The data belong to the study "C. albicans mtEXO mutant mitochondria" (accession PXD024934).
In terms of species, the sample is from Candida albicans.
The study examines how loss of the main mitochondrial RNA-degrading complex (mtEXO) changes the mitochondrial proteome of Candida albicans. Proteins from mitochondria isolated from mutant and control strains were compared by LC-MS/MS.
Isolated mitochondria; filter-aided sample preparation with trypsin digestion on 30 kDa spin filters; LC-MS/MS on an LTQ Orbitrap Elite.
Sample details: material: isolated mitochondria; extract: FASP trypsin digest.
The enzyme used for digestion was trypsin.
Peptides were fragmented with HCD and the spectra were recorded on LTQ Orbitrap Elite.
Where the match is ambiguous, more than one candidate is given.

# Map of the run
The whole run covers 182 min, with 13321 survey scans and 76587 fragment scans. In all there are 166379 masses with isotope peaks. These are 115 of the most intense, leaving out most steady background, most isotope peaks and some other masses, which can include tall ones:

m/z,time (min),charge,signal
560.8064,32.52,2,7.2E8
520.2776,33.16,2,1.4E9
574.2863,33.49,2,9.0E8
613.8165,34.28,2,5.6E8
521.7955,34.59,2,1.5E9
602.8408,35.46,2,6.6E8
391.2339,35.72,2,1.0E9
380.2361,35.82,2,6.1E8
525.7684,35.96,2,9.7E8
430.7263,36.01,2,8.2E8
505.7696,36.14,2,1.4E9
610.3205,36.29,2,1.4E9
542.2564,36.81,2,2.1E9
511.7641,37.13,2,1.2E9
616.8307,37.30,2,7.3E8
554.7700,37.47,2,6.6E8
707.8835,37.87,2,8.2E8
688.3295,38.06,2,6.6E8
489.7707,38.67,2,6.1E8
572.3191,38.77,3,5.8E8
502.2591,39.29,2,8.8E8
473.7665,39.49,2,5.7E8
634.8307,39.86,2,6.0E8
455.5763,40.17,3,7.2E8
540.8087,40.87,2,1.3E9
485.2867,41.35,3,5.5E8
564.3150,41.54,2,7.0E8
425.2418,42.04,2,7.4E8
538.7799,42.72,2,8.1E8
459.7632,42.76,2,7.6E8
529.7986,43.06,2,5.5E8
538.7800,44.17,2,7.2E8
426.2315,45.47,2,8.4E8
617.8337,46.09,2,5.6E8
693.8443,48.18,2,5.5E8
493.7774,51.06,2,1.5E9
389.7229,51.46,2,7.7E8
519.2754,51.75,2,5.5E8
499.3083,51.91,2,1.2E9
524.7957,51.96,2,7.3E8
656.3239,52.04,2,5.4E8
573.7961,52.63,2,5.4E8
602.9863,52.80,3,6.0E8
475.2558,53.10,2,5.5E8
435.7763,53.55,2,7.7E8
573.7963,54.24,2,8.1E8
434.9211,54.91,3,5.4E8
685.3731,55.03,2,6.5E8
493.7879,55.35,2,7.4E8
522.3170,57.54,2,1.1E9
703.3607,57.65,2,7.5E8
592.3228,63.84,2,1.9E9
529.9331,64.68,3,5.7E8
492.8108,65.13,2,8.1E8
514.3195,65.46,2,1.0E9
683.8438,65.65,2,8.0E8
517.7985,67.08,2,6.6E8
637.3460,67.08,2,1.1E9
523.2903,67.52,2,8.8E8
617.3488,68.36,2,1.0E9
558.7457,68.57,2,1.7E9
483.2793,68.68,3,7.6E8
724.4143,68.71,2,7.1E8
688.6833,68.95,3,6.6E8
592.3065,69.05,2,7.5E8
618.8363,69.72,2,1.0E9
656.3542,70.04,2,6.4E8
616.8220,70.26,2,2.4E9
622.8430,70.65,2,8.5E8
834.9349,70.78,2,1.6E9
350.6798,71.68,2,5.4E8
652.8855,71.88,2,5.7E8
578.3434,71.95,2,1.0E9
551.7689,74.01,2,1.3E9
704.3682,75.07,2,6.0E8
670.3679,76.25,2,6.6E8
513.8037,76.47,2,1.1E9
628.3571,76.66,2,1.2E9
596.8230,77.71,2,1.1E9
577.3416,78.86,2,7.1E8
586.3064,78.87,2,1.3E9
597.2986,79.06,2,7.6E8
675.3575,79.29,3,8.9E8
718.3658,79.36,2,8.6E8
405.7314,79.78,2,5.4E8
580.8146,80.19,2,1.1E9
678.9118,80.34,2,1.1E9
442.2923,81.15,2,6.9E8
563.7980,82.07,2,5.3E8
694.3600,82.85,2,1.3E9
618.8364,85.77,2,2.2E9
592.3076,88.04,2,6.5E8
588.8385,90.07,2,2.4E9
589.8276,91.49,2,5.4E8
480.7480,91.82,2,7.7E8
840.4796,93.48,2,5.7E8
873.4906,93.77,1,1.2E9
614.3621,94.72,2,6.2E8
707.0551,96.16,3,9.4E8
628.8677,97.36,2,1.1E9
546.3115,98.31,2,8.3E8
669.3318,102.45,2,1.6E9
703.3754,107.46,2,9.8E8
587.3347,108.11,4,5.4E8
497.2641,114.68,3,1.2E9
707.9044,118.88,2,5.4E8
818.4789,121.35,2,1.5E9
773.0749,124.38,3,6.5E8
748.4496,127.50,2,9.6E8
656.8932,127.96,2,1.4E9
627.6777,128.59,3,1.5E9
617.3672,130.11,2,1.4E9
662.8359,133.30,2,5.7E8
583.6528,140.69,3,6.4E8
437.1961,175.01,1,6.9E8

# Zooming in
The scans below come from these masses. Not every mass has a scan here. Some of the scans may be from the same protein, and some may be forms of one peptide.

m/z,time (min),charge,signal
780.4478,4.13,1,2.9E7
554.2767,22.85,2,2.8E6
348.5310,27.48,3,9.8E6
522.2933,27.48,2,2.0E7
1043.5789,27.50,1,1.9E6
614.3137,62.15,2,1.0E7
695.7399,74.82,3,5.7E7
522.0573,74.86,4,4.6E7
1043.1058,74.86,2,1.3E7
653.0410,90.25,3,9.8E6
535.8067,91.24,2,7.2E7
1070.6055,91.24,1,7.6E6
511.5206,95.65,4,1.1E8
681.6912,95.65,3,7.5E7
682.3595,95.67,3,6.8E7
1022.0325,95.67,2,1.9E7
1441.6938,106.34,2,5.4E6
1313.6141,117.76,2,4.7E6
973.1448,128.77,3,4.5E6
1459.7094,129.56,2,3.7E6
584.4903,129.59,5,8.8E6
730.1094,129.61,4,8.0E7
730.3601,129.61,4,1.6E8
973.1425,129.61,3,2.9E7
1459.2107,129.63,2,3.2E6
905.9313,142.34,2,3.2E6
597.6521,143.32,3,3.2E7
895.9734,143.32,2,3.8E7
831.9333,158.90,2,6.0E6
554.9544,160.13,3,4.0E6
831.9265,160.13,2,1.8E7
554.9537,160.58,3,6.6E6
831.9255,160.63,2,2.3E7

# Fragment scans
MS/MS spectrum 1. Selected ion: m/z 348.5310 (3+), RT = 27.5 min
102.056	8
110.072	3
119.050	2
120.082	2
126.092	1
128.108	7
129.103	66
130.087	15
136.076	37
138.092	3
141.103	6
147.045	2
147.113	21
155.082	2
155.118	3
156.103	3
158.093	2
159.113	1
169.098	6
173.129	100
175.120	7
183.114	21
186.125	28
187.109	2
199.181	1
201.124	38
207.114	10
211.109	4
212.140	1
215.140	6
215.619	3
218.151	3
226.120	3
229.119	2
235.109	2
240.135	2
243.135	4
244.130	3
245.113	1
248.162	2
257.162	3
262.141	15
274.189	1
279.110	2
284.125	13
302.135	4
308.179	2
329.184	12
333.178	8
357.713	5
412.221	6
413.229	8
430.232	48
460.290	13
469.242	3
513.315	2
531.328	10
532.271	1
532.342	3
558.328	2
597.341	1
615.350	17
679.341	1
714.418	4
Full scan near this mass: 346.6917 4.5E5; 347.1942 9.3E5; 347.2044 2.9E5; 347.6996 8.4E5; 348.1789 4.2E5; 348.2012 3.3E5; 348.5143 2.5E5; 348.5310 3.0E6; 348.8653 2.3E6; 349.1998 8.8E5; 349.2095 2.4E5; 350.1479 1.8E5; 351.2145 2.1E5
Peak annotations:
* 147.113 = y1
* 262.141 = y2
* 333.178 = y3
* 430.232 = y4
* 215.619 = y4 2+
* 558.328 = y5
* 615.350 = y6
* 308.179 = y6 2+
* 714.418 = y7
* 357.713 = y7 2+
* 201.124 = b2
* 129.103 = y1-H2O
* 130.087 = y1-NH3
* 244.130 = y2-H2O
* 245.113 = y2-NH3
* 412.221 = y4-H2O
* 597.341 = y6-H2O
* 413.229 = y8-H2O 2+
* 183.114 = b2-H2O
* 173.129 = a2
* 141.103 = internal PA-CO
* 169.098 = internal PA
* 186.125 = internal GK
* 211.109 = internal EV-H2O
* 215.140 = internal LE-CO
* 229.119 = internal EV
* 243.135 = internal LE
* 284.125 = internal PAD
* 102.056 = imm(E)
Best match: SLEVGKPADK
Est. probability: 99%
Protein: Mitochondrial 54S ribosomal protein MRPL1 (CAALFM_C500030WA, A0A1D8PMT8)

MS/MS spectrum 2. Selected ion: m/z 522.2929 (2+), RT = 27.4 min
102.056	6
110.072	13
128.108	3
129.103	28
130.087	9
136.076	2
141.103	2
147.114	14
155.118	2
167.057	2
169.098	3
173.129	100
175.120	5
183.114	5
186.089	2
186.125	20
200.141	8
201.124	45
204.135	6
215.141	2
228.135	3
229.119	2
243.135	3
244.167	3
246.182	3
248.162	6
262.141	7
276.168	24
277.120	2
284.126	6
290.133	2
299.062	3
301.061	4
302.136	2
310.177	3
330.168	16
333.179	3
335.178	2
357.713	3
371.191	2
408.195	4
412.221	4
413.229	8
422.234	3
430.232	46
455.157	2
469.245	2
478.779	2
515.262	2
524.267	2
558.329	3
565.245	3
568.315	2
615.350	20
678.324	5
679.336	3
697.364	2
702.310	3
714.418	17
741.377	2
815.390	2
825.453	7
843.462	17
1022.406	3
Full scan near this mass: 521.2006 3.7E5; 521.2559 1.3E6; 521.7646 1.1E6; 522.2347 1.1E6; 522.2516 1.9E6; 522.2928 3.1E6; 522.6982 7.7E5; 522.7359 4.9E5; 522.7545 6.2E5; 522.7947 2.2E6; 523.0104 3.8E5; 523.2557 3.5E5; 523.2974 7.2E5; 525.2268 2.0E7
The same neutral mass as scan 1, in a different charge state and at about the same time. Shared peaks include that scan's y1, y2, y3, y4, y5, y6, y7 and y7 2+.
Peak annotations:
* 147.114 = y1
* 262.141 = y2
* 333.179 = y3
* 430.232 = y4
* 558.329 = y5
* 615.350 = y6
* 714.418 = y7
* 357.713 = y7 2+
* 843.462 = y8
* 422.234 = y8 2+
* 478.779 = y9 2+
* 201.124 = b2
* 330.168 = b3
* 129.103 = y1-H2O
* 130.087 = y1-NH3
* 412.221 = y4-H2O
* 825.453 = y8-H2O
* 413.229 = y8-H2O 2+
* 183.114 = b2-H2O
* 173.129 = a2
* 141.103 = internal PA-CO
* 169.098 = internal PA
* 186.125 = internal GK
* 215.141 = internal LE-CO
* 229.119 = internal EV
* 243.135 = internal LE
* 284.126 = internal PAD
* 102.056 = imm(E)
Best match: SLEVGKPADK
Est. probability: 99%
Protein: Mitochondrial 54S ribosomal protein MRPL1 (CAALFM_C500030WA, A0A1D8PMT8)

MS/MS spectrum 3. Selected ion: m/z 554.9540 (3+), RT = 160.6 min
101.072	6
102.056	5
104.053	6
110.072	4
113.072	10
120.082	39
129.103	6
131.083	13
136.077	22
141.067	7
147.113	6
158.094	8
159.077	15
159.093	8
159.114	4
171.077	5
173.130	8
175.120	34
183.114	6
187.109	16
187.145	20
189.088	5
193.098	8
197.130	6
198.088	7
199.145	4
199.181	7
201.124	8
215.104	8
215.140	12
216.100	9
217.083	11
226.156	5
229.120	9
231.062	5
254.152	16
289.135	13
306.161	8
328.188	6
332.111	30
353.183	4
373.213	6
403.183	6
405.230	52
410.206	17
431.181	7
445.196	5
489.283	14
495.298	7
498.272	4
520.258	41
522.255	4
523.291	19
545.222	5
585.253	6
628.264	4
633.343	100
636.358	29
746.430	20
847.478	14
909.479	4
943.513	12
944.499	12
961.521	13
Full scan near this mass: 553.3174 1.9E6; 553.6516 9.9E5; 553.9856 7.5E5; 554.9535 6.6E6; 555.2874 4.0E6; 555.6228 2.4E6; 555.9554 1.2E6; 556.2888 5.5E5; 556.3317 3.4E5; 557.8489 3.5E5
Peak annotations:
* 175.120 = y1
* 306.161 = y2
* 405.230 = y3
* 520.258 = y4
* 633.343 = y5
* 746.430 = y6
* 847.478 = y7
* 961.521 = y8
* 159.077 = b2
* 373.213 = b4
* 158.094 = y1-NH3
* 289.135 = y2-NH3
* 943.513 = y8-H2O
* 944.499 = y8-NH3
* 141.067 = b2-H2O
* 254.152 = b3-H2O
* 585.253 = b6-H2O
* 131.083 = a2
* 187.109 = internal DV-CO
* 187.145 = internal TI-CO
* 189.088 = internal TD-CO
* 197.130 = internal TI-H2O
* 198.088 = internal NT-H2O
* 201.124 = internal LD-CO
* 215.104 = internal DV
* 215.140 = internal TI
* 216.100 = internal NT
* 217.083 = internal TD
* 229.120 = internal LD
* 231.062 = internal DD
* 328.188 = internal LDV
* 332.111 = internal TDD
* 431.181 = internal TDDV
* 445.196 = internal ITDD
* 104.053 = imm(M)
Best match: GTITDDVNTILDVMR
Est. probability: 99%
Protein: Mitochondrial 54S ribosomal protein MRPL1 (CAALFM_C500030WA, A0A1D8PMT8)

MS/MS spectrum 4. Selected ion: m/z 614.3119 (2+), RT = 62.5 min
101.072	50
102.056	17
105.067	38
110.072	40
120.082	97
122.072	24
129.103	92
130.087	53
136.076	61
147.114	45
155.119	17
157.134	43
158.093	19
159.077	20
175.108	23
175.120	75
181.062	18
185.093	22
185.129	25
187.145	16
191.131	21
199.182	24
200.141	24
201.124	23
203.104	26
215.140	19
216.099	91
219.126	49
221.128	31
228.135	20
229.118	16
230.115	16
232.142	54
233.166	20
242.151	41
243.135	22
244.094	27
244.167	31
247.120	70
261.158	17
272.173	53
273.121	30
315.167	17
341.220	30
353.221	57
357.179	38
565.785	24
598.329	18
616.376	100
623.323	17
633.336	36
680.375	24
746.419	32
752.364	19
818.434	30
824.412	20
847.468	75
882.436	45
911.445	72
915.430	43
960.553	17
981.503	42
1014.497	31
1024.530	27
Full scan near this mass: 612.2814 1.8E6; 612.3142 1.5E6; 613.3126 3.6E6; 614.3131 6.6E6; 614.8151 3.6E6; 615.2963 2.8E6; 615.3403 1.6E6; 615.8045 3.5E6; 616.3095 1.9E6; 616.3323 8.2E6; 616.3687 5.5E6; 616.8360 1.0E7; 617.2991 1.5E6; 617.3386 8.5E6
Peak annotations:
* 175.120 = y1
* 824.412 = y6
* 911.445 = y7
* 1024.530 = y8
* 203.104 = b2
* 158.093 = y1-NH3
* 185.093 = b2-H2O
* 175.108 = a2
* 136.076 = imm(Y)
Best match: TTISC(+57.02)NIYVR via the M+1 peak
Est. probability: 65%
Protein: Mitochondrial 54S ribosomal protein MRPL1 (CAALFM_C500030WA, A0A1D8PMT8), if the peptide is right

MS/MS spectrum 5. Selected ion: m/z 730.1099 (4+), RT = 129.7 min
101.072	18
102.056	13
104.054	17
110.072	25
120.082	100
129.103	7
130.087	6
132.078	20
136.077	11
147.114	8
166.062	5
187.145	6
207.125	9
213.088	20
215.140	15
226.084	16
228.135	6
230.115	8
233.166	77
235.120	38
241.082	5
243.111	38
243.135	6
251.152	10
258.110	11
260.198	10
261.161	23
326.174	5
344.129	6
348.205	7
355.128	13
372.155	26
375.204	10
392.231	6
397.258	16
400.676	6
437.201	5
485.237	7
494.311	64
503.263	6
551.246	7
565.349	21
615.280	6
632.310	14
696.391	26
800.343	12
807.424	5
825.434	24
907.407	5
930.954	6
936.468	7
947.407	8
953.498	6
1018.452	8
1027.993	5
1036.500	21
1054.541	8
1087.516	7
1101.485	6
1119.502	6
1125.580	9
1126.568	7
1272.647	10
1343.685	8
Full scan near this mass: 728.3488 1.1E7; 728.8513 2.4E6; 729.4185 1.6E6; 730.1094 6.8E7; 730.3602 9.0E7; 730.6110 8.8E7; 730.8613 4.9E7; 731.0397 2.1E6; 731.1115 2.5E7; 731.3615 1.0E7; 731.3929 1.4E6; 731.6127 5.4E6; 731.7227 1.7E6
Peak annotations:
* 147.114 = y1
* 260.198 = y2
* 397.258 = y3
* 494.311 = y4
* 565.349 = y5
* 696.391 = y6
* 825.434 = y7
* 953.498 = y8
* 1054.541 = y9
* 1125.580 = y10
* 1272.647 = y11
* 1343.685 = y12
* 1036.500 = y18 2+
* 261.161 = b2
* 375.204 = b3
* 503.263 = b4
* 632.310 = b5
* 129.103 = y1-H2O
* 130.087 = y1-NH3
* 807.424 = y7-H2O
* 936.468 = y8-NH3
* 615.280 = b5-NH3
* 233.166 = a2
* 187.145 = internal LT-CO
* 207.125 = internal PH-CO
* 213.088 = internal PD
* 215.140 = internal LT
* 228.135 = internal IN
* 230.115 = internal TQ
* 235.120 = internal PH
* 243.111 = internal NQ
* 243.135 = internal EL
* 251.152 = internal HL
* 258.110 = internal QE
* 344.129 = internal PDM
* 348.205 = internal PHL
* 372.155 = internal NQE
* 437.201 = internal MAPH
* 485.237 = internal INQE
* 101.072 = imm(Q)
* 102.056 = imm(E)
* 104.054 = imm(M)
* 110.072 = imm(H)
* 120.082 = imm(F)
Best match: FINQELTPDMFTHAFATQEMAPHLK
Est. probability: 99%
Protein: Mitochondrial 54S ribosomal protein MRPL1 (CAALFM_C500030WA, A0A1D8PMT8)

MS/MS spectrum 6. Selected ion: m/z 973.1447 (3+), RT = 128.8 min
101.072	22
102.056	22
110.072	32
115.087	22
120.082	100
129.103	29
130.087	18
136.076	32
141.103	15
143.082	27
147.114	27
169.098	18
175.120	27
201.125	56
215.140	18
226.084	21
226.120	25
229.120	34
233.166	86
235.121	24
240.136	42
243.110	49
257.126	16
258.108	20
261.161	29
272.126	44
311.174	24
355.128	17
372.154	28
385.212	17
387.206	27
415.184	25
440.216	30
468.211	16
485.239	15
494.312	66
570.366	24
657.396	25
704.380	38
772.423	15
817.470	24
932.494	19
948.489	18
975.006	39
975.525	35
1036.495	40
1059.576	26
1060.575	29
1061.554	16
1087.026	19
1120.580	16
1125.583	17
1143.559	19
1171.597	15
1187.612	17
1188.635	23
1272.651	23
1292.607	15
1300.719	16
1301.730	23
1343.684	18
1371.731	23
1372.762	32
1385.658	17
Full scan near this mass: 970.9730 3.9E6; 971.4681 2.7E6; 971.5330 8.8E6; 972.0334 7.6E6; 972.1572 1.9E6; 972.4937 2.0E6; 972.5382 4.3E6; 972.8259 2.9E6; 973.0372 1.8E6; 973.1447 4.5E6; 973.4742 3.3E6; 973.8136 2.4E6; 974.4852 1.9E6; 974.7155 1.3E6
The same neutral mass as scan 5, at another charge. Shared peaks include scan 5's b2, y1, y4, y10, y11, y12 and y18 2+.
Peak annotations:
* 147.114 = y1
* 494.312 = y4
* 1125.583 = y10
* 1272.651 = y11
* 1343.684 = y12
* 1036.495 = y18 2+
* 1087.026 = y19 2+
* 1143.559 = y20 2+
* 261.161 = b2
* 129.103 = y1-H2O
* 130.087 = y1-NH3
* 233.166 = a2
* 372.154 = internal NQE
* 485.239 = internal INQE
* 101.072 = imm(Q)
* 102.056 = imm(E)
* 110.072 = imm(H)
* 120.082 = imm(F)
Best match: FINQELTPDMFTHAFATQEMAPHLK
Est. probability: 90%
Protein: Mitochondrial 54S ribosomal protein MRPL1 (CAALFM_C500030WA, A0A1D8PMT8)

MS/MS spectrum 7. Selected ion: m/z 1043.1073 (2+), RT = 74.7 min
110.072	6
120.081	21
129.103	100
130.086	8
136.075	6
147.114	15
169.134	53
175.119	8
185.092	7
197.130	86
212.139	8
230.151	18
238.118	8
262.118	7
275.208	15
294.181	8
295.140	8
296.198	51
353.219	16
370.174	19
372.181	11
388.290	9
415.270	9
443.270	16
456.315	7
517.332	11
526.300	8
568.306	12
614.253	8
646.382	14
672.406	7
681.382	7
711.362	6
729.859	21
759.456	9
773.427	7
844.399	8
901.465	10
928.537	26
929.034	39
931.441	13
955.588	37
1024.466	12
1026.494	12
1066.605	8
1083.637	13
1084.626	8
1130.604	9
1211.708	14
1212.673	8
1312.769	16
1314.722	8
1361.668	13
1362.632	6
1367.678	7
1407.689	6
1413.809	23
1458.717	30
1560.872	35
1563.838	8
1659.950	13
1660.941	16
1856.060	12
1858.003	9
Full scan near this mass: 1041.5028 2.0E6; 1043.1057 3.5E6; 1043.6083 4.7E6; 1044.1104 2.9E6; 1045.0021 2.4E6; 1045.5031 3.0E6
Peak annotations:
* 147.114 = y1
* 275.208 = y2
* 388.290 = y3
* 517.332 = y4
* 646.382 = y5
* 759.456 = y6
* 955.588 = y8
* 1083.637 = y9
* 1211.708 = y10
* 1312.769 = y11
* 1413.809 = y12
* 1560.872 = y13
* 1659.950 = y14
* 1856.060 = y16
* 928.537 = y16 2+
* 230.151 = b2
* 672.406 = b6
* 1130.604 = b10
* 129.103 = y1-H2O
* 130.086 = y1-NH3
* 1066.605 = y9-NH3
* 212.139 = b2-H2O
* 296.198 = internal PVV
* 372.181 = internal IEE
* 443.270 = internal PVVF
* 681.382 = internal PVIEEL
* 120.081 = imm(F)
* 929.034 = y16 2+ 13C
* 1660.941 = y14 13C
Best match: TKPVVFTTQQPVIEELKK
Est. probability: 99%
Protein: Mitochondrial 54S ribosomal protein MRPL1 (CAALFM_C500030WA, A0A1D8PMT8)

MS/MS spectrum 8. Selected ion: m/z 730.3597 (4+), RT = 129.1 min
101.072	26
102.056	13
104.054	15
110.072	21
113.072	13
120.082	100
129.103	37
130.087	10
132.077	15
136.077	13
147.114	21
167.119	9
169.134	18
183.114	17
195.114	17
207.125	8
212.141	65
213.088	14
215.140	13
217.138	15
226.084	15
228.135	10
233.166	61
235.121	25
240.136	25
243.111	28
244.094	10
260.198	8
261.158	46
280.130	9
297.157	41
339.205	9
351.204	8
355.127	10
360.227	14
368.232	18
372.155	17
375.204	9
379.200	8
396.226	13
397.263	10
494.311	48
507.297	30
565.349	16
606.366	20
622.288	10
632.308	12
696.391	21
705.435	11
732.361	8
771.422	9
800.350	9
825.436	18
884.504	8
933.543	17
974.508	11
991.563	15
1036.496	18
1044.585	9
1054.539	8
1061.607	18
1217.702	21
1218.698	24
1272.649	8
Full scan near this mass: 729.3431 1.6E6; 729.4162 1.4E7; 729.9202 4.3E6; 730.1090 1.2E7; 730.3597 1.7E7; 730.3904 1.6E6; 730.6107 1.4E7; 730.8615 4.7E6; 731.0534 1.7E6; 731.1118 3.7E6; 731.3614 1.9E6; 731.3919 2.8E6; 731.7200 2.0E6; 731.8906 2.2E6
Peak annotations:
* 147.114 = y1
* 260.198 = y2
* 494.311 = y4
* 565.349 = y5
* 696.391 = y6
* 825.436 = y7
* 1054.539 = y9
* 1272.649 = y11
* 1036.496 = y18 2+
* 261.158 = b2
* 375.204 = b3
* 632.308 = b5
* 129.103 = y1-H2O
* 130.087 = y1-NH3
* 732.361 = y13-NH3 2+
* 233.166 = a2
* 372.155 = internal NQE
* 101.072 = imm(Q)
* 102.056 = imm(E)
* 104.054 = imm(M)
* 110.072 = imm(H)
* 120.082 = imm(F)
Best match: FINQELTPDMFTHAFATQEMAPHLK via the M+1 peak
Est. probability: 99%
Protein: Mitochondrial 54S ribosomal protein MRPL1 (CAALFM_C500030WA, A0A1D8PMT8)

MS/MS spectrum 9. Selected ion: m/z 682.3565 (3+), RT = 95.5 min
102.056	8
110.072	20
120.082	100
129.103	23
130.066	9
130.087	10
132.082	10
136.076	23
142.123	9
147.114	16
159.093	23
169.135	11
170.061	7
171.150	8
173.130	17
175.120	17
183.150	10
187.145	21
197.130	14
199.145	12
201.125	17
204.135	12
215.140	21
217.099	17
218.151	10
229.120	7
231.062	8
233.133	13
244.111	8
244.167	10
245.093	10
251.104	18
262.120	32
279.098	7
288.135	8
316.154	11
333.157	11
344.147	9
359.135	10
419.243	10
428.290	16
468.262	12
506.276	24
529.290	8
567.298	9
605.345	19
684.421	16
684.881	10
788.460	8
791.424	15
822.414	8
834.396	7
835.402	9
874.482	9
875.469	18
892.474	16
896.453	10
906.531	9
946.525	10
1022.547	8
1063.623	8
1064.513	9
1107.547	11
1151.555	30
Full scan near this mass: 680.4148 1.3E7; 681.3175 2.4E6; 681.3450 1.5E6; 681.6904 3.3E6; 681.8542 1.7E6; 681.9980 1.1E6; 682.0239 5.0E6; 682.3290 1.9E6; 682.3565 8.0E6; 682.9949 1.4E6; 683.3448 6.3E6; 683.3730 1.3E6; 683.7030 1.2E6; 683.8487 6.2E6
Peak annotations:
* 147.114 = y1
* 218.151 = y2
* 428.290 = y4
* 906.531 = y8
* 684.881 = y12 2+
* 262.120 = b2
* 333.157 = b3
* 129.103 = y1-H2O
* 130.087 = y1-NH3
* 201.125 = y2-NH3
* 244.111 = b2-H2O
* 245.093 = b2-NH3
* 110.072 = imm(H)
* 120.082 = imm(F)
Best match: FNALDNPIDHPLHMPIAK via the M+2 peak
Est. probability: 60%
Other contenders: FNALDN(+0.98)PIDHPLHMPIAK via the M+1 peak (prob. 30%)
Either deamidation, or the instrument picked a heavier isotope.
Protein: Mitochondrial 54S ribosomal protein MRPL1 (CAALFM_C500030WA, A0A1D8PMT8)

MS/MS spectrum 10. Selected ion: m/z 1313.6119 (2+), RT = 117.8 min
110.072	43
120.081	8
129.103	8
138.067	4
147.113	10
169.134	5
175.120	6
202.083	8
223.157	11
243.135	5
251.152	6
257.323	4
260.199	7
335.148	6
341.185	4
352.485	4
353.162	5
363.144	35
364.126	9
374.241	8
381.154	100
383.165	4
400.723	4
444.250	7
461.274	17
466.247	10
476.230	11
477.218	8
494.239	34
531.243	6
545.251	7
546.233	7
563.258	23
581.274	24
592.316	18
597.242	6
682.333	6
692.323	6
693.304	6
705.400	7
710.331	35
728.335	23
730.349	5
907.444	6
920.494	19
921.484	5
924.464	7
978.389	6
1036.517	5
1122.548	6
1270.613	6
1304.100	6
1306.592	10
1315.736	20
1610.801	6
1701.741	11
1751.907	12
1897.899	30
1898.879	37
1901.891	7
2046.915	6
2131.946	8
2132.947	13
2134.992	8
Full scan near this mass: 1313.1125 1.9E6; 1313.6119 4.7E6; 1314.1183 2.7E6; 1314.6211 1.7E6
Peak annotations:
* 147.113 = y1
* 260.199 = y2
* 374.241 = y3
* 461.274 = y4
* 592.316 = y5
* 705.400 = y6
* 920.494 = y8
* 1122.548 = y10
* 1897.899 = y17
* 381.154 = b3
* 494.239 = b4
* 581.274 = b5
* 728.335 = b6
* 924.464 = b8
* 129.103 = y1-H2O
* 444.250 = y4-NH3
* 363.144 = b3-H2O
* 364.126 = b3-NH3
* 476.230 = b4-H2O
* 477.218 = b4-NH3
* 563.258 = b5-H2O
* 710.331 = b6-H2O
* 907.444 = b8-NH3
* 353.162 = a3
* 466.247 = a4
* 1304.100 = precursor-H2O 2+
* 202.083 = internal SN
* 223.157 = internal HI-CO
* 251.152 = internal HI
* 110.072 = imm(H)
* 120.081 = imm(F)
Best match: ENHISFPVGNC(+57.02)TFSDSQIMSNLK via the M+1 peak
Est. probability: 85%
Other contenders: ENHISFPVGN(+0.98)C(+57.02)TFSDSQIMSNLK (prob. 15%)
Either deamidation, or the instrument picked a heavier isotope.
Protein: Mitochondrial 54S ribosomal protein MRPL1 (CAALFM_C500030WA, A0A1D8PMT8)

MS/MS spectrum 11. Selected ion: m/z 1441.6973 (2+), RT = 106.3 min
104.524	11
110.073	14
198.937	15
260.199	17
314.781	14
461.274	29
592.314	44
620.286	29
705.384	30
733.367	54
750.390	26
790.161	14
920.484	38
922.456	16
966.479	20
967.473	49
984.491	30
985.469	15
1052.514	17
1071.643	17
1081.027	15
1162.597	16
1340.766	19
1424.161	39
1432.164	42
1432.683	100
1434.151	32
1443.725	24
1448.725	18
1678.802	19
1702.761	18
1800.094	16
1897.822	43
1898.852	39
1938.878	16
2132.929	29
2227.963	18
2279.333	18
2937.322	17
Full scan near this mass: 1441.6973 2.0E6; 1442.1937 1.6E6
Peak annotations:
* 260.199 = y2
* 461.274 = y4
* 592.314 = y5
* 705.384 = y6
* 920.484 = y8
* 1702.761 = y15
* 1898.852 = y17
* 2132.929 = y19
* 750.390 = b6
* 984.491 = b8
* 620.286 = b5-NH3
* 733.367 = b6-NH3
* 966.479 = b8-H2O
* 967.473 = b8-NH3
* 1162.597 = b10-H2O
* 1432.683 = precursor-H2O 2+
* 110.073 = imm(H)
Best match: QKENHISFPVGN(+0.98)C(+57.02)TFSDSQIMSNLK
Est. probability: 60%
Other contenders: QKENHISFPVGNC(+57.02)TFSDSQIMSNLK via the M+1 peak (prob. 25%)
Either deamidation, or the instrument picked a heavier isotope.
Protein: Mitochondrial 54S ribosomal protein MRPL1 (CAALFM_C500030WA, A0A1D8PMT8)

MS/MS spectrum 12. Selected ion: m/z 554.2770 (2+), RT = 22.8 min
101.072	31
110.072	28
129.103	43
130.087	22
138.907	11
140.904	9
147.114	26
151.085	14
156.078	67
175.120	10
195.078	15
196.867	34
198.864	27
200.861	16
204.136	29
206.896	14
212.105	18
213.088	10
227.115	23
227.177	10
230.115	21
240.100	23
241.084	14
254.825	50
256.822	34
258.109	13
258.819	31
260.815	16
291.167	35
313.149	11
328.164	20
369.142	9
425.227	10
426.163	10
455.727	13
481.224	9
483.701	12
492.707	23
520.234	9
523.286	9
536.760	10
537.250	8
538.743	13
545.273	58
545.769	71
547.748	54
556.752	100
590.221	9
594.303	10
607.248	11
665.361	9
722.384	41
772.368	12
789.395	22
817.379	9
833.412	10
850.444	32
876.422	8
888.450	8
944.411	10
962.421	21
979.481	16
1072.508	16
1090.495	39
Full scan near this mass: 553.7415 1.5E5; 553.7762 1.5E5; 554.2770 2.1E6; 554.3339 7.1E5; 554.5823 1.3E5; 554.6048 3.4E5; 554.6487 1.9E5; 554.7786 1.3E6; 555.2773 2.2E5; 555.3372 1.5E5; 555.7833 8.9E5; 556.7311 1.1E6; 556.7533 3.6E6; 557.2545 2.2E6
Peak annotations: none
Best match: not identified

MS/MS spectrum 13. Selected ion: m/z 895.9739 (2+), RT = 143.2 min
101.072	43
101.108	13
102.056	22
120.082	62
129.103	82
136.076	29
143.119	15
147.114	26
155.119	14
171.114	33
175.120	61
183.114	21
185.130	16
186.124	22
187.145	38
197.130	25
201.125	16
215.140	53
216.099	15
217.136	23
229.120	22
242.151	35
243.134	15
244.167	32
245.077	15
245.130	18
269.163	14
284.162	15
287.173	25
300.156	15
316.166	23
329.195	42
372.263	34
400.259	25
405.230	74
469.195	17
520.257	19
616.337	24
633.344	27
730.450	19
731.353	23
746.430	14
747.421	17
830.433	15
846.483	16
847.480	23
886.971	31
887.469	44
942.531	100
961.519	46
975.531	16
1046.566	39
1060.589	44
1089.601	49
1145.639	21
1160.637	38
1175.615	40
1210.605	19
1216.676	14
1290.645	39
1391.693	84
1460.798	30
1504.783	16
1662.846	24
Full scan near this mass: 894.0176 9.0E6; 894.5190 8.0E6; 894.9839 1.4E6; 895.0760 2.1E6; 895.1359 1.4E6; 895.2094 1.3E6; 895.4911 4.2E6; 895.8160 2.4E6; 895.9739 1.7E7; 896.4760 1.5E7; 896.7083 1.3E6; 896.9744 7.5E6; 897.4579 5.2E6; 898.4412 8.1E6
Against scan 3, the neutral mass is about 128.09 Da heavier. The peaks in common include scan 3's y1, y3, y4, y5, y6, y7 and y8. Shifted by that mass: scan 3's b2 to 287.173 (b3 here).
Peak annotations:
* 175.120 = y1
* 405.230 = y3
* 520.257 = y4
* 633.344 = y5
* 746.430 = y6
* 847.480 = y7
* 961.519 = y8
* 1060.589 = y9
* 1175.615 = y10
* 1290.645 = y11
* 1391.693 = y12
* 1504.783 = y13
* 1662.846 = y15
* 186.124 = b2
* 287.173 = b3
* 400.259 = b4
* 616.337 = b6
* 830.433 = b8
* 269.163 = b3-H2O
* 101.108 = a1
* 372.263 = a4
* 886.971 = precursor-H2O 2+
* 887.469 = precursor-NH3 2+
Best match: KGTITDDVNTILDVMR
Est. probability: 99%
Protein: Mitochondrial 54S ribosomal protein MRPL1 (CAALFM_C500030WA, A0A1D8PMT8)

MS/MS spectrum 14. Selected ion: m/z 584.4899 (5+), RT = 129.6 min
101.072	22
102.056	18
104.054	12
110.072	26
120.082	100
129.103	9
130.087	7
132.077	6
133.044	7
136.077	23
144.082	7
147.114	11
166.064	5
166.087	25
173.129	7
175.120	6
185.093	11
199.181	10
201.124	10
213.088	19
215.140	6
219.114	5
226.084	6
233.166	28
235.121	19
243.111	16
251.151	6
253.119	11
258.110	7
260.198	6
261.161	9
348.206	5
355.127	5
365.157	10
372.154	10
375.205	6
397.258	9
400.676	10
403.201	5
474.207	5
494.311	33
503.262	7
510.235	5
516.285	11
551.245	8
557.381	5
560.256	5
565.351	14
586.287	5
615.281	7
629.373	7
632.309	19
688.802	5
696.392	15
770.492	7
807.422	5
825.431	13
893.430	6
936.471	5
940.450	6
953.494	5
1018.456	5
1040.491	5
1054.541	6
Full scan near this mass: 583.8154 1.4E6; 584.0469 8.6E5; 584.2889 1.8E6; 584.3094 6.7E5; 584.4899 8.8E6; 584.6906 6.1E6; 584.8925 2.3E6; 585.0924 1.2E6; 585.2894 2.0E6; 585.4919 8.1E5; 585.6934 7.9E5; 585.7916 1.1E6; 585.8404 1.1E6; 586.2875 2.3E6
Peak annotations:
* 147.114 = y1
* 260.198 = y2
* 397.258 = y3
* 494.311 = y4
* 565.351 = y5
* 696.392 = y6
* 825.431 = y7
* 953.494 = y8
* 1054.541 = y9
* 261.161 = b2
* 375.205 = b3
* 503.262 = b4
* 632.309 = b5
* 129.103 = y1-H2O
* 130.087 = y1-NH3
* 807.422 = y7-H2O
* 936.471 = y8-NH3
* 615.281 = b5-NH3
* 233.166 = a2
* 185.093 = internal PD-CO
* 213.088 = internal PD
* 215.140 = internal LT
* 219.114 = internal AF
* 235.121 = internal PH
* 243.111 = internal NQ
* 251.151 = internal HL
* 258.110 = internal QE
* 348.206 = internal PHL
* 372.154 = internal NQE
* 101.072 = imm(Q)
* 102.056 = imm(E)
* 104.054 = imm(M)
* 110.072 = imm(H)
* 120.082 = imm(F)
Best match: FINQELTPDMFTHAFATQEMAPHLK via the M+1 peak
Est. probability: 99%
Protein: Mitochondrial 54S ribosomal protein MRPL1 (CAALFM_C500030WA, A0A1D8PMT8)

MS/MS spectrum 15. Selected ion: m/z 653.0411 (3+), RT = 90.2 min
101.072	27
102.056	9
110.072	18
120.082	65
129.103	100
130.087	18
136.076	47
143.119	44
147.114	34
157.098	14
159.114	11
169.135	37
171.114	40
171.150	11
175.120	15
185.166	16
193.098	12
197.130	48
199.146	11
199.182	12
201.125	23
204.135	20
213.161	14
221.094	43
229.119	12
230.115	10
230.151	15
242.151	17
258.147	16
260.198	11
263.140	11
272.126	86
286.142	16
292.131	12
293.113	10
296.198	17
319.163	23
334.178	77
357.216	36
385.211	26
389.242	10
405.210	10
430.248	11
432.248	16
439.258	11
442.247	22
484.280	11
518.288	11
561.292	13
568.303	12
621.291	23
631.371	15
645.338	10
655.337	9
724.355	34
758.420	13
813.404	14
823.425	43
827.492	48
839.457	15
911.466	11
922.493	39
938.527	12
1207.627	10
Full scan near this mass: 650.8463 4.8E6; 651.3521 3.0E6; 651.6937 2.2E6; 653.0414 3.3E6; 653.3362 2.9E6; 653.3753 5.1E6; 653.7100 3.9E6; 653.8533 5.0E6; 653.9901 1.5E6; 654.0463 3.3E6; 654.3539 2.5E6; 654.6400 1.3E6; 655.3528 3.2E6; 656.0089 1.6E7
Against scan 7, this peptide measures about 128.10 Da lighter. Shared peaks include that scan's b2 and y1. Moved by the same mass: that scan's y3 to 260.198 (y2 here), y4 to 389.242 (y3 here), y5 to 518.288 (y4 here), y6 to 631.371 (y5 here), y8 to 827.492 (y7 here).
Peak annotations:
* 147.114 = y1
* 260.198 = y2
* 389.242 = y3
* 518.288 = y4
* 631.371 = y5
* 827.492 = y7
* 230.151 = b2
* 129.103 = y1-H2O
* 130.087 = y1-NH3
* 938.527 = y8-NH3
* 101.072 = imm(Q)
* 102.056 = imm(E)
* 120.082 = imm(F)
Best match: TKPVVFTTQQPVIEELK
Est. probability: 90%
Protein: Mitochondrial 54S ribosomal protein MRPL1 (CAALFM_C500030WA, A0A1D8PMT8)
Probably mixed in: VGDIVVYEIDGK (2+), giving b2 157.098, y2 204.135, b3 272.126, y3 319.163, b4 385.211, y4 432.248, b5 484.280, y5 561.292, y6 724.355, y7 823.425, y8 922.493, y11 1207.627

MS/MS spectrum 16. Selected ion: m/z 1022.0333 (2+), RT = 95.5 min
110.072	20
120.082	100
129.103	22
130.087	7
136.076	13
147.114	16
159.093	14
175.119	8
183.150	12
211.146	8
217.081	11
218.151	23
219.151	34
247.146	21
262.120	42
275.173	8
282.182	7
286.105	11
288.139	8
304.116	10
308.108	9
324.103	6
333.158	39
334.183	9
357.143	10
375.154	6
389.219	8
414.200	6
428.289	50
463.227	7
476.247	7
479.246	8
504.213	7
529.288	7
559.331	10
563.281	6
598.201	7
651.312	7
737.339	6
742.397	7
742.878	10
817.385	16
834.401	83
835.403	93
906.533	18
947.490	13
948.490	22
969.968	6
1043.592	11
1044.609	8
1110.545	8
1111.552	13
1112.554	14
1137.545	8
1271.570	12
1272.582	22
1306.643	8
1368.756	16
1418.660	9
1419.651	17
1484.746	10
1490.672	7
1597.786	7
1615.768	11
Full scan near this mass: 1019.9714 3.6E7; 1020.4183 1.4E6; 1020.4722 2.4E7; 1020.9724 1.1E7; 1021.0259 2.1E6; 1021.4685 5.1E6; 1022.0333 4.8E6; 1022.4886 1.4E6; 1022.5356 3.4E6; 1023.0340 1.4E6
Peak annotations:
* 147.114 = y1
* 218.151 = y2
* 428.289 = y4
* 559.331 = y5
* 906.533 = y8
* 1043.592 = y9
* 1368.756 = y12
* 948.490 = y17 2+
* 262.120 = b2
* 333.158 = b3
* 1137.545 = b10
* 1484.746 = b13
* 742.878 = b13 2+
* 1615.768 = b14
* 129.103 = y1-H2O
* 130.087 = y1-NH3
* 1597.786 = b14-H2O
* 282.182 = internal PIA
* 414.200 = internal NALD
* 479.246 = internal PLHM
* 110.072 = imm(H)
* 120.082 = imm(F)
Best match: FNALDNPIDHPLHMPIAK
Est. probability: 99%
Protein: Mitochondrial 54S ribosomal protein MRPL1 (CAALFM_C500030WA, A0A1D8PMT8)

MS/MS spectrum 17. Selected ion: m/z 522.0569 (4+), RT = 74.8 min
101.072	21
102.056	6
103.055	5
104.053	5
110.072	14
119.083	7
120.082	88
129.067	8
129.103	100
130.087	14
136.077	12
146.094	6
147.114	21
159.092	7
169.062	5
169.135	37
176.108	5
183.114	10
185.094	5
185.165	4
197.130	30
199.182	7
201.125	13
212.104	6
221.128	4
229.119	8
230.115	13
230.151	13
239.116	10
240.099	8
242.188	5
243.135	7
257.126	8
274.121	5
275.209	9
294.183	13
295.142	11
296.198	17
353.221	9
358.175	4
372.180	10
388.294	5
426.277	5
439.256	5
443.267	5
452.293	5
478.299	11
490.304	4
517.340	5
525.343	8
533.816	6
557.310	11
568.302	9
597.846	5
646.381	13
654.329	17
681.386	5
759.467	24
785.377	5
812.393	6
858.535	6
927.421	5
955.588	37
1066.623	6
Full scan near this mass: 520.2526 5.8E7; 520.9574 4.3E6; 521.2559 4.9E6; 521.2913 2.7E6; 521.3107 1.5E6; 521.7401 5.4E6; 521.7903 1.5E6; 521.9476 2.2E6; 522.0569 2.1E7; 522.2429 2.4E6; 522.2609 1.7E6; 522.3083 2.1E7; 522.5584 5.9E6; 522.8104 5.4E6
The same neutral mass as scan 7, in a different charge state and at about the same time. Recurring here: scan 7's b2, y1, y2, y3, y4, y5, y6 and y8.
Peak annotations:
* 147.114 = y1
* 275.209 = y2
* 388.294 = y3
* 517.340 = y4
* 646.381 = y5
* 759.467 = y6
* 858.535 = y7
* 955.588 = y8
* 478.299 = y8 2+
* 230.151 = b2
* 426.277 = b4
* 525.343 = b5
* 129.103 = y1-H2O
* 130.087 = y1-NH3
* 1066.623 = y9-NH3
* 533.816 = y9-NH3 2+
* 597.846 = y10-NH3 2+
* 557.310 = b10-NH3 2+
* 296.198 = internal PVV
* 358.175 = internal TQQ
* 372.180 = internal IEE
* 439.256 = internal PVIE
* 443.267 = internal PVVF
* 568.302 = internal PVIEE
* 681.386 = internal PVIEEL
* 101.072 = imm(Q)
* 102.056 = imm(E)
* 120.082 = imm(F)
Best match: TKPVVFTTQQPVIEELKK
Est. probability: 99%
Protein: Mitochondrial 54S ribosomal protein MRPL1 (CAALFM_C500030WA, A0A1D8PMT8)

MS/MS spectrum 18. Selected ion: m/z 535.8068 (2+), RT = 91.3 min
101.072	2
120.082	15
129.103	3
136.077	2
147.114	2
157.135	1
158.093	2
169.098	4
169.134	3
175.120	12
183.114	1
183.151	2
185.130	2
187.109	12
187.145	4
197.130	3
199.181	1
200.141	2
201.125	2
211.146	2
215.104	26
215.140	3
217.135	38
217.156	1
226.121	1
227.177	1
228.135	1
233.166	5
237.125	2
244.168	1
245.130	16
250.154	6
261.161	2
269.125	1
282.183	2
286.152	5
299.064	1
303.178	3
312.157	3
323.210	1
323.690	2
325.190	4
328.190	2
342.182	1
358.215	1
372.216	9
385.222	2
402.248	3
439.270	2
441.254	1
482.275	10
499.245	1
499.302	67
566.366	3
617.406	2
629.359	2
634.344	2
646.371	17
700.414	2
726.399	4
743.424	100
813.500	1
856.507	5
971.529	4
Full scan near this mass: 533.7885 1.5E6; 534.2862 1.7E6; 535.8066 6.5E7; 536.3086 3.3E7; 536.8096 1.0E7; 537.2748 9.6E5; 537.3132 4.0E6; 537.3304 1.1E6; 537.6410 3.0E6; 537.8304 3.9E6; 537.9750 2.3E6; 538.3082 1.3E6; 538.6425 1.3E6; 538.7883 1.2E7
Peak annotations:
* 175.120 = y1
* 303.178 = y2
* 402.248 = y3
* 499.302 = y4
* 250.154 = y4 2+
* 646.371 = y5
* 323.690 = y5 2+
* 743.424 = y6
* 372.216 = y6 2+
* 856.507 = y7
* 971.529 = y8
* 215.104 = b2
* 328.190 = b3
* 158.093 = y1-NH3
* 286.152 = y2-NH3
* 385.222 = y3-NH3
* 482.275 = y4-NH3
* 726.399 = y6-NH3
* 187.109 = a2
* 169.134 = internal PV-CO
* 183.151 = internal IP-CO
* 197.130 = internal PV
* 200.141 = internal VQ-CO
* 211.146 = internal IP
* 217.135 = internal PF-CO
* 228.135 = internal VQ
* 245.130 = internal PF
* 325.190 = internal PVQ
* 342.182 = internal PFP
* 358.215 = internal IPF
* 441.254 = internal PFPV
* 101.072 = imm(Q)
* 120.082 = imm(F)
Best match: VDIPFPVQR
Est. probability: 99%
Protein: Mitochondrial 54S ribosomal protein MRPL1 (CAALFM_C500030WA, A0A1D8PMT8)

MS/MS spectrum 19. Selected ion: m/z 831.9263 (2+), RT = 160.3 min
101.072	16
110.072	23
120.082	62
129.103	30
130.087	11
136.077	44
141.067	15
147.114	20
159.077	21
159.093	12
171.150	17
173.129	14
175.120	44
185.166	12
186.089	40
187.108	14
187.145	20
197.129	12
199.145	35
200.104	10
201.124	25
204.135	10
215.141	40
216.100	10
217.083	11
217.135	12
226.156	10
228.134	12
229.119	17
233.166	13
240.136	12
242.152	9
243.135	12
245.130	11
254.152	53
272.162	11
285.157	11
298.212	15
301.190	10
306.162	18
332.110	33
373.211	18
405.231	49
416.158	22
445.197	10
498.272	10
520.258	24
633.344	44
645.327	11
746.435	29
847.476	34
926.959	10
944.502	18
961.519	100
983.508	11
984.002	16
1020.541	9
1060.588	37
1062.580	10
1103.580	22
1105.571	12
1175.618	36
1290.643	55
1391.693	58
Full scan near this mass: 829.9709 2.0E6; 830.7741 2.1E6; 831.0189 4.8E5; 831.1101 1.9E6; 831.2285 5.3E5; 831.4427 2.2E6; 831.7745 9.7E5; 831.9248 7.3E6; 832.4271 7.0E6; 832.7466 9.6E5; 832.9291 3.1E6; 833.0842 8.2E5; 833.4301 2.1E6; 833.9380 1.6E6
Same neutral mass as scan 3, in a different charge state and at about the same time. Shared peaks include scan 3's y1, y2, y3, y4, y5, y6, y7 and y8.
Peak annotations:
* 175.120 = y1
* 306.162 = y2
* 405.231 = y3
* 520.258 = y4
* 633.344 = y5
* 746.435 = y6
* 847.476 = y7
* 961.519 = y8
* 1060.588 = y9
* 1175.618 = y10
* 1290.643 = y11
* 1391.693 = y12
* 159.077 = b2
* 272.162 = b3
* 373.211 = b4
* 944.502 = y8-NH3
* 141.067 = b2-H2O
* 254.152 = b3-H2O
* 187.145 = internal TI-CO
* 197.129 = internal TI-H2O
* 201.124 = internal LD-CO
* 215.141 = internal TI
* 216.100 = internal NT
* 217.083 = internal TD
* 229.119 = internal LD
* 332.110 = internal TDD
* 445.197 = internal ITDD
Best match: GTITDDVNTILDVMR
Est. probability: 99%
Protein: Mitochondrial 54S ribosomal protein MRPL1 (CAALFM_C500030WA, A0A1D8PMT8)

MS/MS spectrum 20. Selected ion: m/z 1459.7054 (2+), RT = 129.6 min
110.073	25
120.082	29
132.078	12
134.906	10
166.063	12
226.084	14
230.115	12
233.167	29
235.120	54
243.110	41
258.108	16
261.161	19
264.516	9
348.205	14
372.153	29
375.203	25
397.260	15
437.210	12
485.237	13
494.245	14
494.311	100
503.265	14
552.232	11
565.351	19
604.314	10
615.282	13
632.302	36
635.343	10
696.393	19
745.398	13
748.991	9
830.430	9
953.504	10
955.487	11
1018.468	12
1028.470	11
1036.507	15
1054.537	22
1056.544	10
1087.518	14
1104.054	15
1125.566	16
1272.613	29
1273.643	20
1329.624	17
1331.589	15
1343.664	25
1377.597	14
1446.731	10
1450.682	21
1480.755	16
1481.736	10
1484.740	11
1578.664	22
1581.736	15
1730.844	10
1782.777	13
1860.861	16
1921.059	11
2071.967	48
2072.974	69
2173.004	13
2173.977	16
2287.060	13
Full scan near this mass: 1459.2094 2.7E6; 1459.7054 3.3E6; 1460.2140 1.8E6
Peak annotations: none
Best match: no reliable match

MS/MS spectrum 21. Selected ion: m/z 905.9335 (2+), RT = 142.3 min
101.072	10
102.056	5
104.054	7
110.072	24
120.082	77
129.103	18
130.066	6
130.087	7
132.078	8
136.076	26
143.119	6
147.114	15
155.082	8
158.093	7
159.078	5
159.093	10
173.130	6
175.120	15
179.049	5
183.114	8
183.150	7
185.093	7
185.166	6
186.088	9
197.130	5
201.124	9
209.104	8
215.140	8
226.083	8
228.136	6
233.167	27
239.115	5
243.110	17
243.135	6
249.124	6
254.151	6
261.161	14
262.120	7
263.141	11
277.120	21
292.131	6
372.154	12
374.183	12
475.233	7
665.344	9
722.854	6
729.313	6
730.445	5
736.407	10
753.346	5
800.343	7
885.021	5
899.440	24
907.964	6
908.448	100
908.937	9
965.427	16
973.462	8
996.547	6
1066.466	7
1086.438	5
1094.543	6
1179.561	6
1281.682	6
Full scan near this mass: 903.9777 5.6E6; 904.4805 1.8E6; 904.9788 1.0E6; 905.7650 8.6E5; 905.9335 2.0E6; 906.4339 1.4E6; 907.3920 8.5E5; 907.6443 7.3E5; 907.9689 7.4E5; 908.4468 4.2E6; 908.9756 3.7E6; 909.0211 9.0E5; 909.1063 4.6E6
Peak annotations:
* 374.183 = y3
* 475.233 = y4
* 753.346 = y6
* 965.427 = y8
* 1066.466 = y9
* 1179.561 = y10
* 261.161 = b2
* 233.167 = a2
* 372.154 = internal NQE
* 101.072 = imm(Q)
* 102.056 = imm(E)
* 104.054 = imm(M)
* 110.072 = imm(H)
* 120.082 = imm(F)
Best match: FINQELTPDMFTHAF
Est. probability: 90%
Protein: Mitochondrial 54S ribosomal protein MRPL1 (CAALFM_C500030WA, A0A1D8PMT8)

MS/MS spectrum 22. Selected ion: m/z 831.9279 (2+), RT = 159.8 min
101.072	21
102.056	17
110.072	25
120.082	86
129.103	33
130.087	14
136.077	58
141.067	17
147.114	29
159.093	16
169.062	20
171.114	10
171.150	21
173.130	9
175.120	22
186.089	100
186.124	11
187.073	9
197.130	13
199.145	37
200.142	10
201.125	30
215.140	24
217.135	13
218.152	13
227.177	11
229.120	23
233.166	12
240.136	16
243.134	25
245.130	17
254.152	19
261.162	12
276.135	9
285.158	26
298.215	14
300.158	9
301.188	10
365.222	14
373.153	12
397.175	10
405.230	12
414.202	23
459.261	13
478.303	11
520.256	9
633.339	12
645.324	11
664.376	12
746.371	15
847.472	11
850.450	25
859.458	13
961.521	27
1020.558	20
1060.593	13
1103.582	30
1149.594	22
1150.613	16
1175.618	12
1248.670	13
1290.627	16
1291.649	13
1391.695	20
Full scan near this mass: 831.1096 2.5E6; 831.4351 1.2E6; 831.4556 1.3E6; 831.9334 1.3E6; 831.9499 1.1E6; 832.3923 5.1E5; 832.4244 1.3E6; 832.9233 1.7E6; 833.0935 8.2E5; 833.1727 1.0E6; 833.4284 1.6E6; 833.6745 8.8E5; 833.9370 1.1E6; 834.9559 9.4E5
The same neutral mass as scan 3, at another charge. Shared peaks include scan 3's y1, y3, y4, y5, y7 and y8.
Peak annotations:
* 175.120 = y1
* 405.230 = y3
* 520.256 = y4
* 633.339 = y5
* 847.472 = y7
* 961.521 = y8
* 1060.593 = y9
* 1175.618 = y10
* 1290.627 = y11
* 1391.695 = y12
* 141.067 = b2-H2O
* 254.152 = b3-H2O
Best match: GTITDDVNTILDVMR
Est. probability: 99%
Protein: Mitochondrial 54S ribosomal protein MRPL1 (CAALFM_C500030WA, A0A1D8PMT8)
Probably mixed in: ANVEVEGIWADLFAK (2+), giving y1 147.114, b2 186.089, y2 218.152, b3 285.158, y3 365.222, b4 414.202, y4 478.303, y7 850.450, y9 1020.558, y10 1149.594, y11 1248.670

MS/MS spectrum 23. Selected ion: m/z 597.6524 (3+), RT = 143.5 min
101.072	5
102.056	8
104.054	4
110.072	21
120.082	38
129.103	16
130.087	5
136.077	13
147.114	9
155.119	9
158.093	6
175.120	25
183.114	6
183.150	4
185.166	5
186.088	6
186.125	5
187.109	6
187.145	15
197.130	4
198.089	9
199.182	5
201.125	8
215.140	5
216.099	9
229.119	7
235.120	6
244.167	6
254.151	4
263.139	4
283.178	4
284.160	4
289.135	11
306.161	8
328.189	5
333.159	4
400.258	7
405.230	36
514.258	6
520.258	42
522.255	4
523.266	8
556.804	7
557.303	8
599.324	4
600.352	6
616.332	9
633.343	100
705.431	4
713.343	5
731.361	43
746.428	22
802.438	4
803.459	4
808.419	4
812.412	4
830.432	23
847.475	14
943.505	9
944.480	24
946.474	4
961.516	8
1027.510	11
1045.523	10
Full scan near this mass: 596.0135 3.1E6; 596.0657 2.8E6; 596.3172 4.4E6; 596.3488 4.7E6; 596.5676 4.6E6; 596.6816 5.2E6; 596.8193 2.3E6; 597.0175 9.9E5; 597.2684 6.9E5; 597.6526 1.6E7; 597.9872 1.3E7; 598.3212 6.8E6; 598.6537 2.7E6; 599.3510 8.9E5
The same neutral mass as scan 13, in a different charge state and at about the same time. Shared peaks include scan 13's b8, y1, y3, y4, y5, y6, y7 and y8.
Peak annotations:
* 175.120 = y1
* 306.161 = y2
* 405.230 = y3
* 520.258 = y4
* 633.343 = y5
* 746.428 = y6
* 847.475 = y7
* 961.516 = y8
* 186.125 = b2
* 400.258 = b4
* 616.332 = b6
* 731.361 = b7
* 830.432 = b8
* 944.480 = b9
* 1045.523 = b10
* 523.266 = b10 2+
* 158.093 = y1-NH3
* 289.135 = y2-NH3
* 943.505 = y8-H2O
* 812.412 = b8-H2O
* 1027.510 = b10-H2O
* 514.258 = b10-H2O 2+
* 802.438 = a8
* 187.145 = internal TI-CO
* 197.130 = internal TI-H2O
* 198.089 = internal NT-H2O
* 201.125 = internal LD-CO
* 215.140 = internal TI
* 216.099 = internal NT
* 229.119 = internal LD
* 328.189 = internal LDV
* 104.054 = imm(M)
Best match: KGTITDDVNTILDVMR
Est. probability: 99%
Protein: Mitochondrial 54S ribosomal protein MRPL1 (CAALFM_C500030WA, A0A1D8PMT8)

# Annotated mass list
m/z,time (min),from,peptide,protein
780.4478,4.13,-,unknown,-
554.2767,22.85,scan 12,unknown,-
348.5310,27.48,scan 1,SLEVGKPADK,Mitochondrial 54S ribosomal protein MRPL1 (A0A1D8PMT8)
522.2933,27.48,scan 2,SLEVGKPADK,Mitochondrial 54S ribosomal protein MRPL1 (A0A1D8PMT8)
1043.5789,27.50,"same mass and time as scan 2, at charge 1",SLEVGKPADK,Mitochondrial 54S ribosomal protein MRPL1 (A0A1D8PMT8)
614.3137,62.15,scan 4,TTISC(+57.02)NIYVR via the M+1 peak (uncertain),"Mitochondrial 54S ribosomal protein MRPL1 (A0A1D8PMT8), if the peptide is right"
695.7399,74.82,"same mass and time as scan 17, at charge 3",TKPVVFTTQQPVIEELKK,Mitochondrial 54S ribosomal protein MRPL1 (A0A1D8PMT8)
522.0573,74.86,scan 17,TKPVVFTTQQPVIEELKK,Mitochondrial 54S ribosomal protein MRPL1 (A0A1D8PMT8)
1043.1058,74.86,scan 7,TKPVVFTTQQPVIEELKK,Mitochondrial 54S ribosomal protein MRPL1 (A0A1D8PMT8)
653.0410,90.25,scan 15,TKPVVFTTQQPVIEELK,Mitochondrial 54S ribosomal protein MRPL1 (A0A1D8PMT8)
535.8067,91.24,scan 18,VDIPFPVQR,Mitochondrial 54S ribosomal protein MRPL1 (A0A1D8PMT8)
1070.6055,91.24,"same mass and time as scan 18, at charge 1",VDIPFPVQR,Mitochondrial 54S ribosomal protein MRPL1 (A0A1D8PMT8)
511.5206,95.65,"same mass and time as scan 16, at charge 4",FNALDNPIDHPLHMPIAK,Mitochondrial 54S ribosomal protein MRPL1 (A0A1D8PMT8)
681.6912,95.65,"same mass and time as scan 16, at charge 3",FNALDNPIDHPLHMPIAK,Mitochondrial 54S ribosomal protein MRPL1 (A0A1D8PMT8)
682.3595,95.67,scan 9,FNALDNPIDHPLHMPIAK via the M+2 peak (uncertain),Mitochondrial 54S ribosomal protein MRPL1 (A0A1D8PMT8)
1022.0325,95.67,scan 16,FNALDNPIDHPLHMPIAK,Mitochondrial 54S ribosomal protein MRPL1 (A0A1D8PMT8)
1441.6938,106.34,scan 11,QKENHISFPVGN(+0.98)C(+57.02)TFSDSQIMSNLK (uncertain),Mitochondrial 54S ribosomal protein MRPL1 (A0A1D8PMT8)
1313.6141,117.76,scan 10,ENHISFPVGNC(+57.02)TFSDSQIMSNLK via the M+1 peak,Mitochondrial 54S ribosomal protein MRPL1 (A0A1D8PMT8)
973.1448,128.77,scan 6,FINQELTPDMFTHAFATQEMAPHLK,Mitochondrial 54S ribosomal protein MRPL1 (A0A1D8PMT8)
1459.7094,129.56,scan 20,unknown,-
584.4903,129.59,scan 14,FINQELTPDMFTHAFATQEMAPHLK via the M+1 peak,Mitochondrial 54S ribosomal protein MRPL1 (A0A1D8PMT8)
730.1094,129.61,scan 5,FINQELTPDMFTHAFATQEMAPHLK,Mitochondrial 54S ribosomal protein MRPL1 (A0A1D8PMT8)
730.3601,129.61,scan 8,FINQELTPDMFTHAFATQEMAPHLK via the M+1 peak,Mitochondrial 54S ribosomal protein MRPL1 (A0A1D8PMT8)
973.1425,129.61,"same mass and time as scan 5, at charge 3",FINQELTPDMFTHAFATQEMAPHLK,Mitochondrial 54S ribosomal protein MRPL1 (A0A1D8PMT8)
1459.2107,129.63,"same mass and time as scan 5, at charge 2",FINQELTPDMFTHAFATQEMAPHLK,Mitochondrial 54S ribosomal protein MRPL1 (A0A1D8PMT8)
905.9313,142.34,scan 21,FINQELTPDMFTHAF,Mitochondrial 54S ribosomal protein MRPL1 (A0A1D8PMT8)
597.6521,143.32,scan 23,KGTITDDVNTILDVMR,Mitochondrial 54S ribosomal protein MRPL1 (A0A1D8PMT8)
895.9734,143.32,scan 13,KGTITDDVNTILDVMR,Mitochondrial 54S ribosomal protein MRPL1 (A0A1D8PMT8)
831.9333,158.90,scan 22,GTITDDVNTILDVMR,Mitochondrial 54S ribosomal protein MRPL1 (A0A1D8PMT8)
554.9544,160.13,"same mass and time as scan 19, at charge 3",GTITDDVNTILDVMR,Mitochondrial 54S ribosomal protein MRPL1 (A0A1D8PMT8)
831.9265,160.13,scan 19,GTITDDVNTILDVMR,Mitochondrial 54S ribosomal protein MRPL1 (A0A1D8PMT8)
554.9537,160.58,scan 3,GTITDDVNTILDVMR,Mitochondrial 54S ribosomal protein MRPL1 (A0A1D8PMT8)
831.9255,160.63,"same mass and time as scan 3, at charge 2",GTITDDVNTILDVMR,Mitochondrial 54S ribosomal protein MRPL1 (A0A1D8PMT8)

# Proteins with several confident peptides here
- Scans 1, 2, 3, 5, 6, 7, 8, 9, 10, 11, 13, 14, 15, 16, 17, 18, 19, 21, 22 and 23: 11 peptides of Mitochondrial 54S ribosomal protein MRPL1 (CAALFM_C500030WA, A0A1D8PMT8). These scans cover residues 48-65, 72-81, 103-111, 113-130, 145-169, 186-201 and 207-231 of its 269 residues. Scan 4 may belong here too.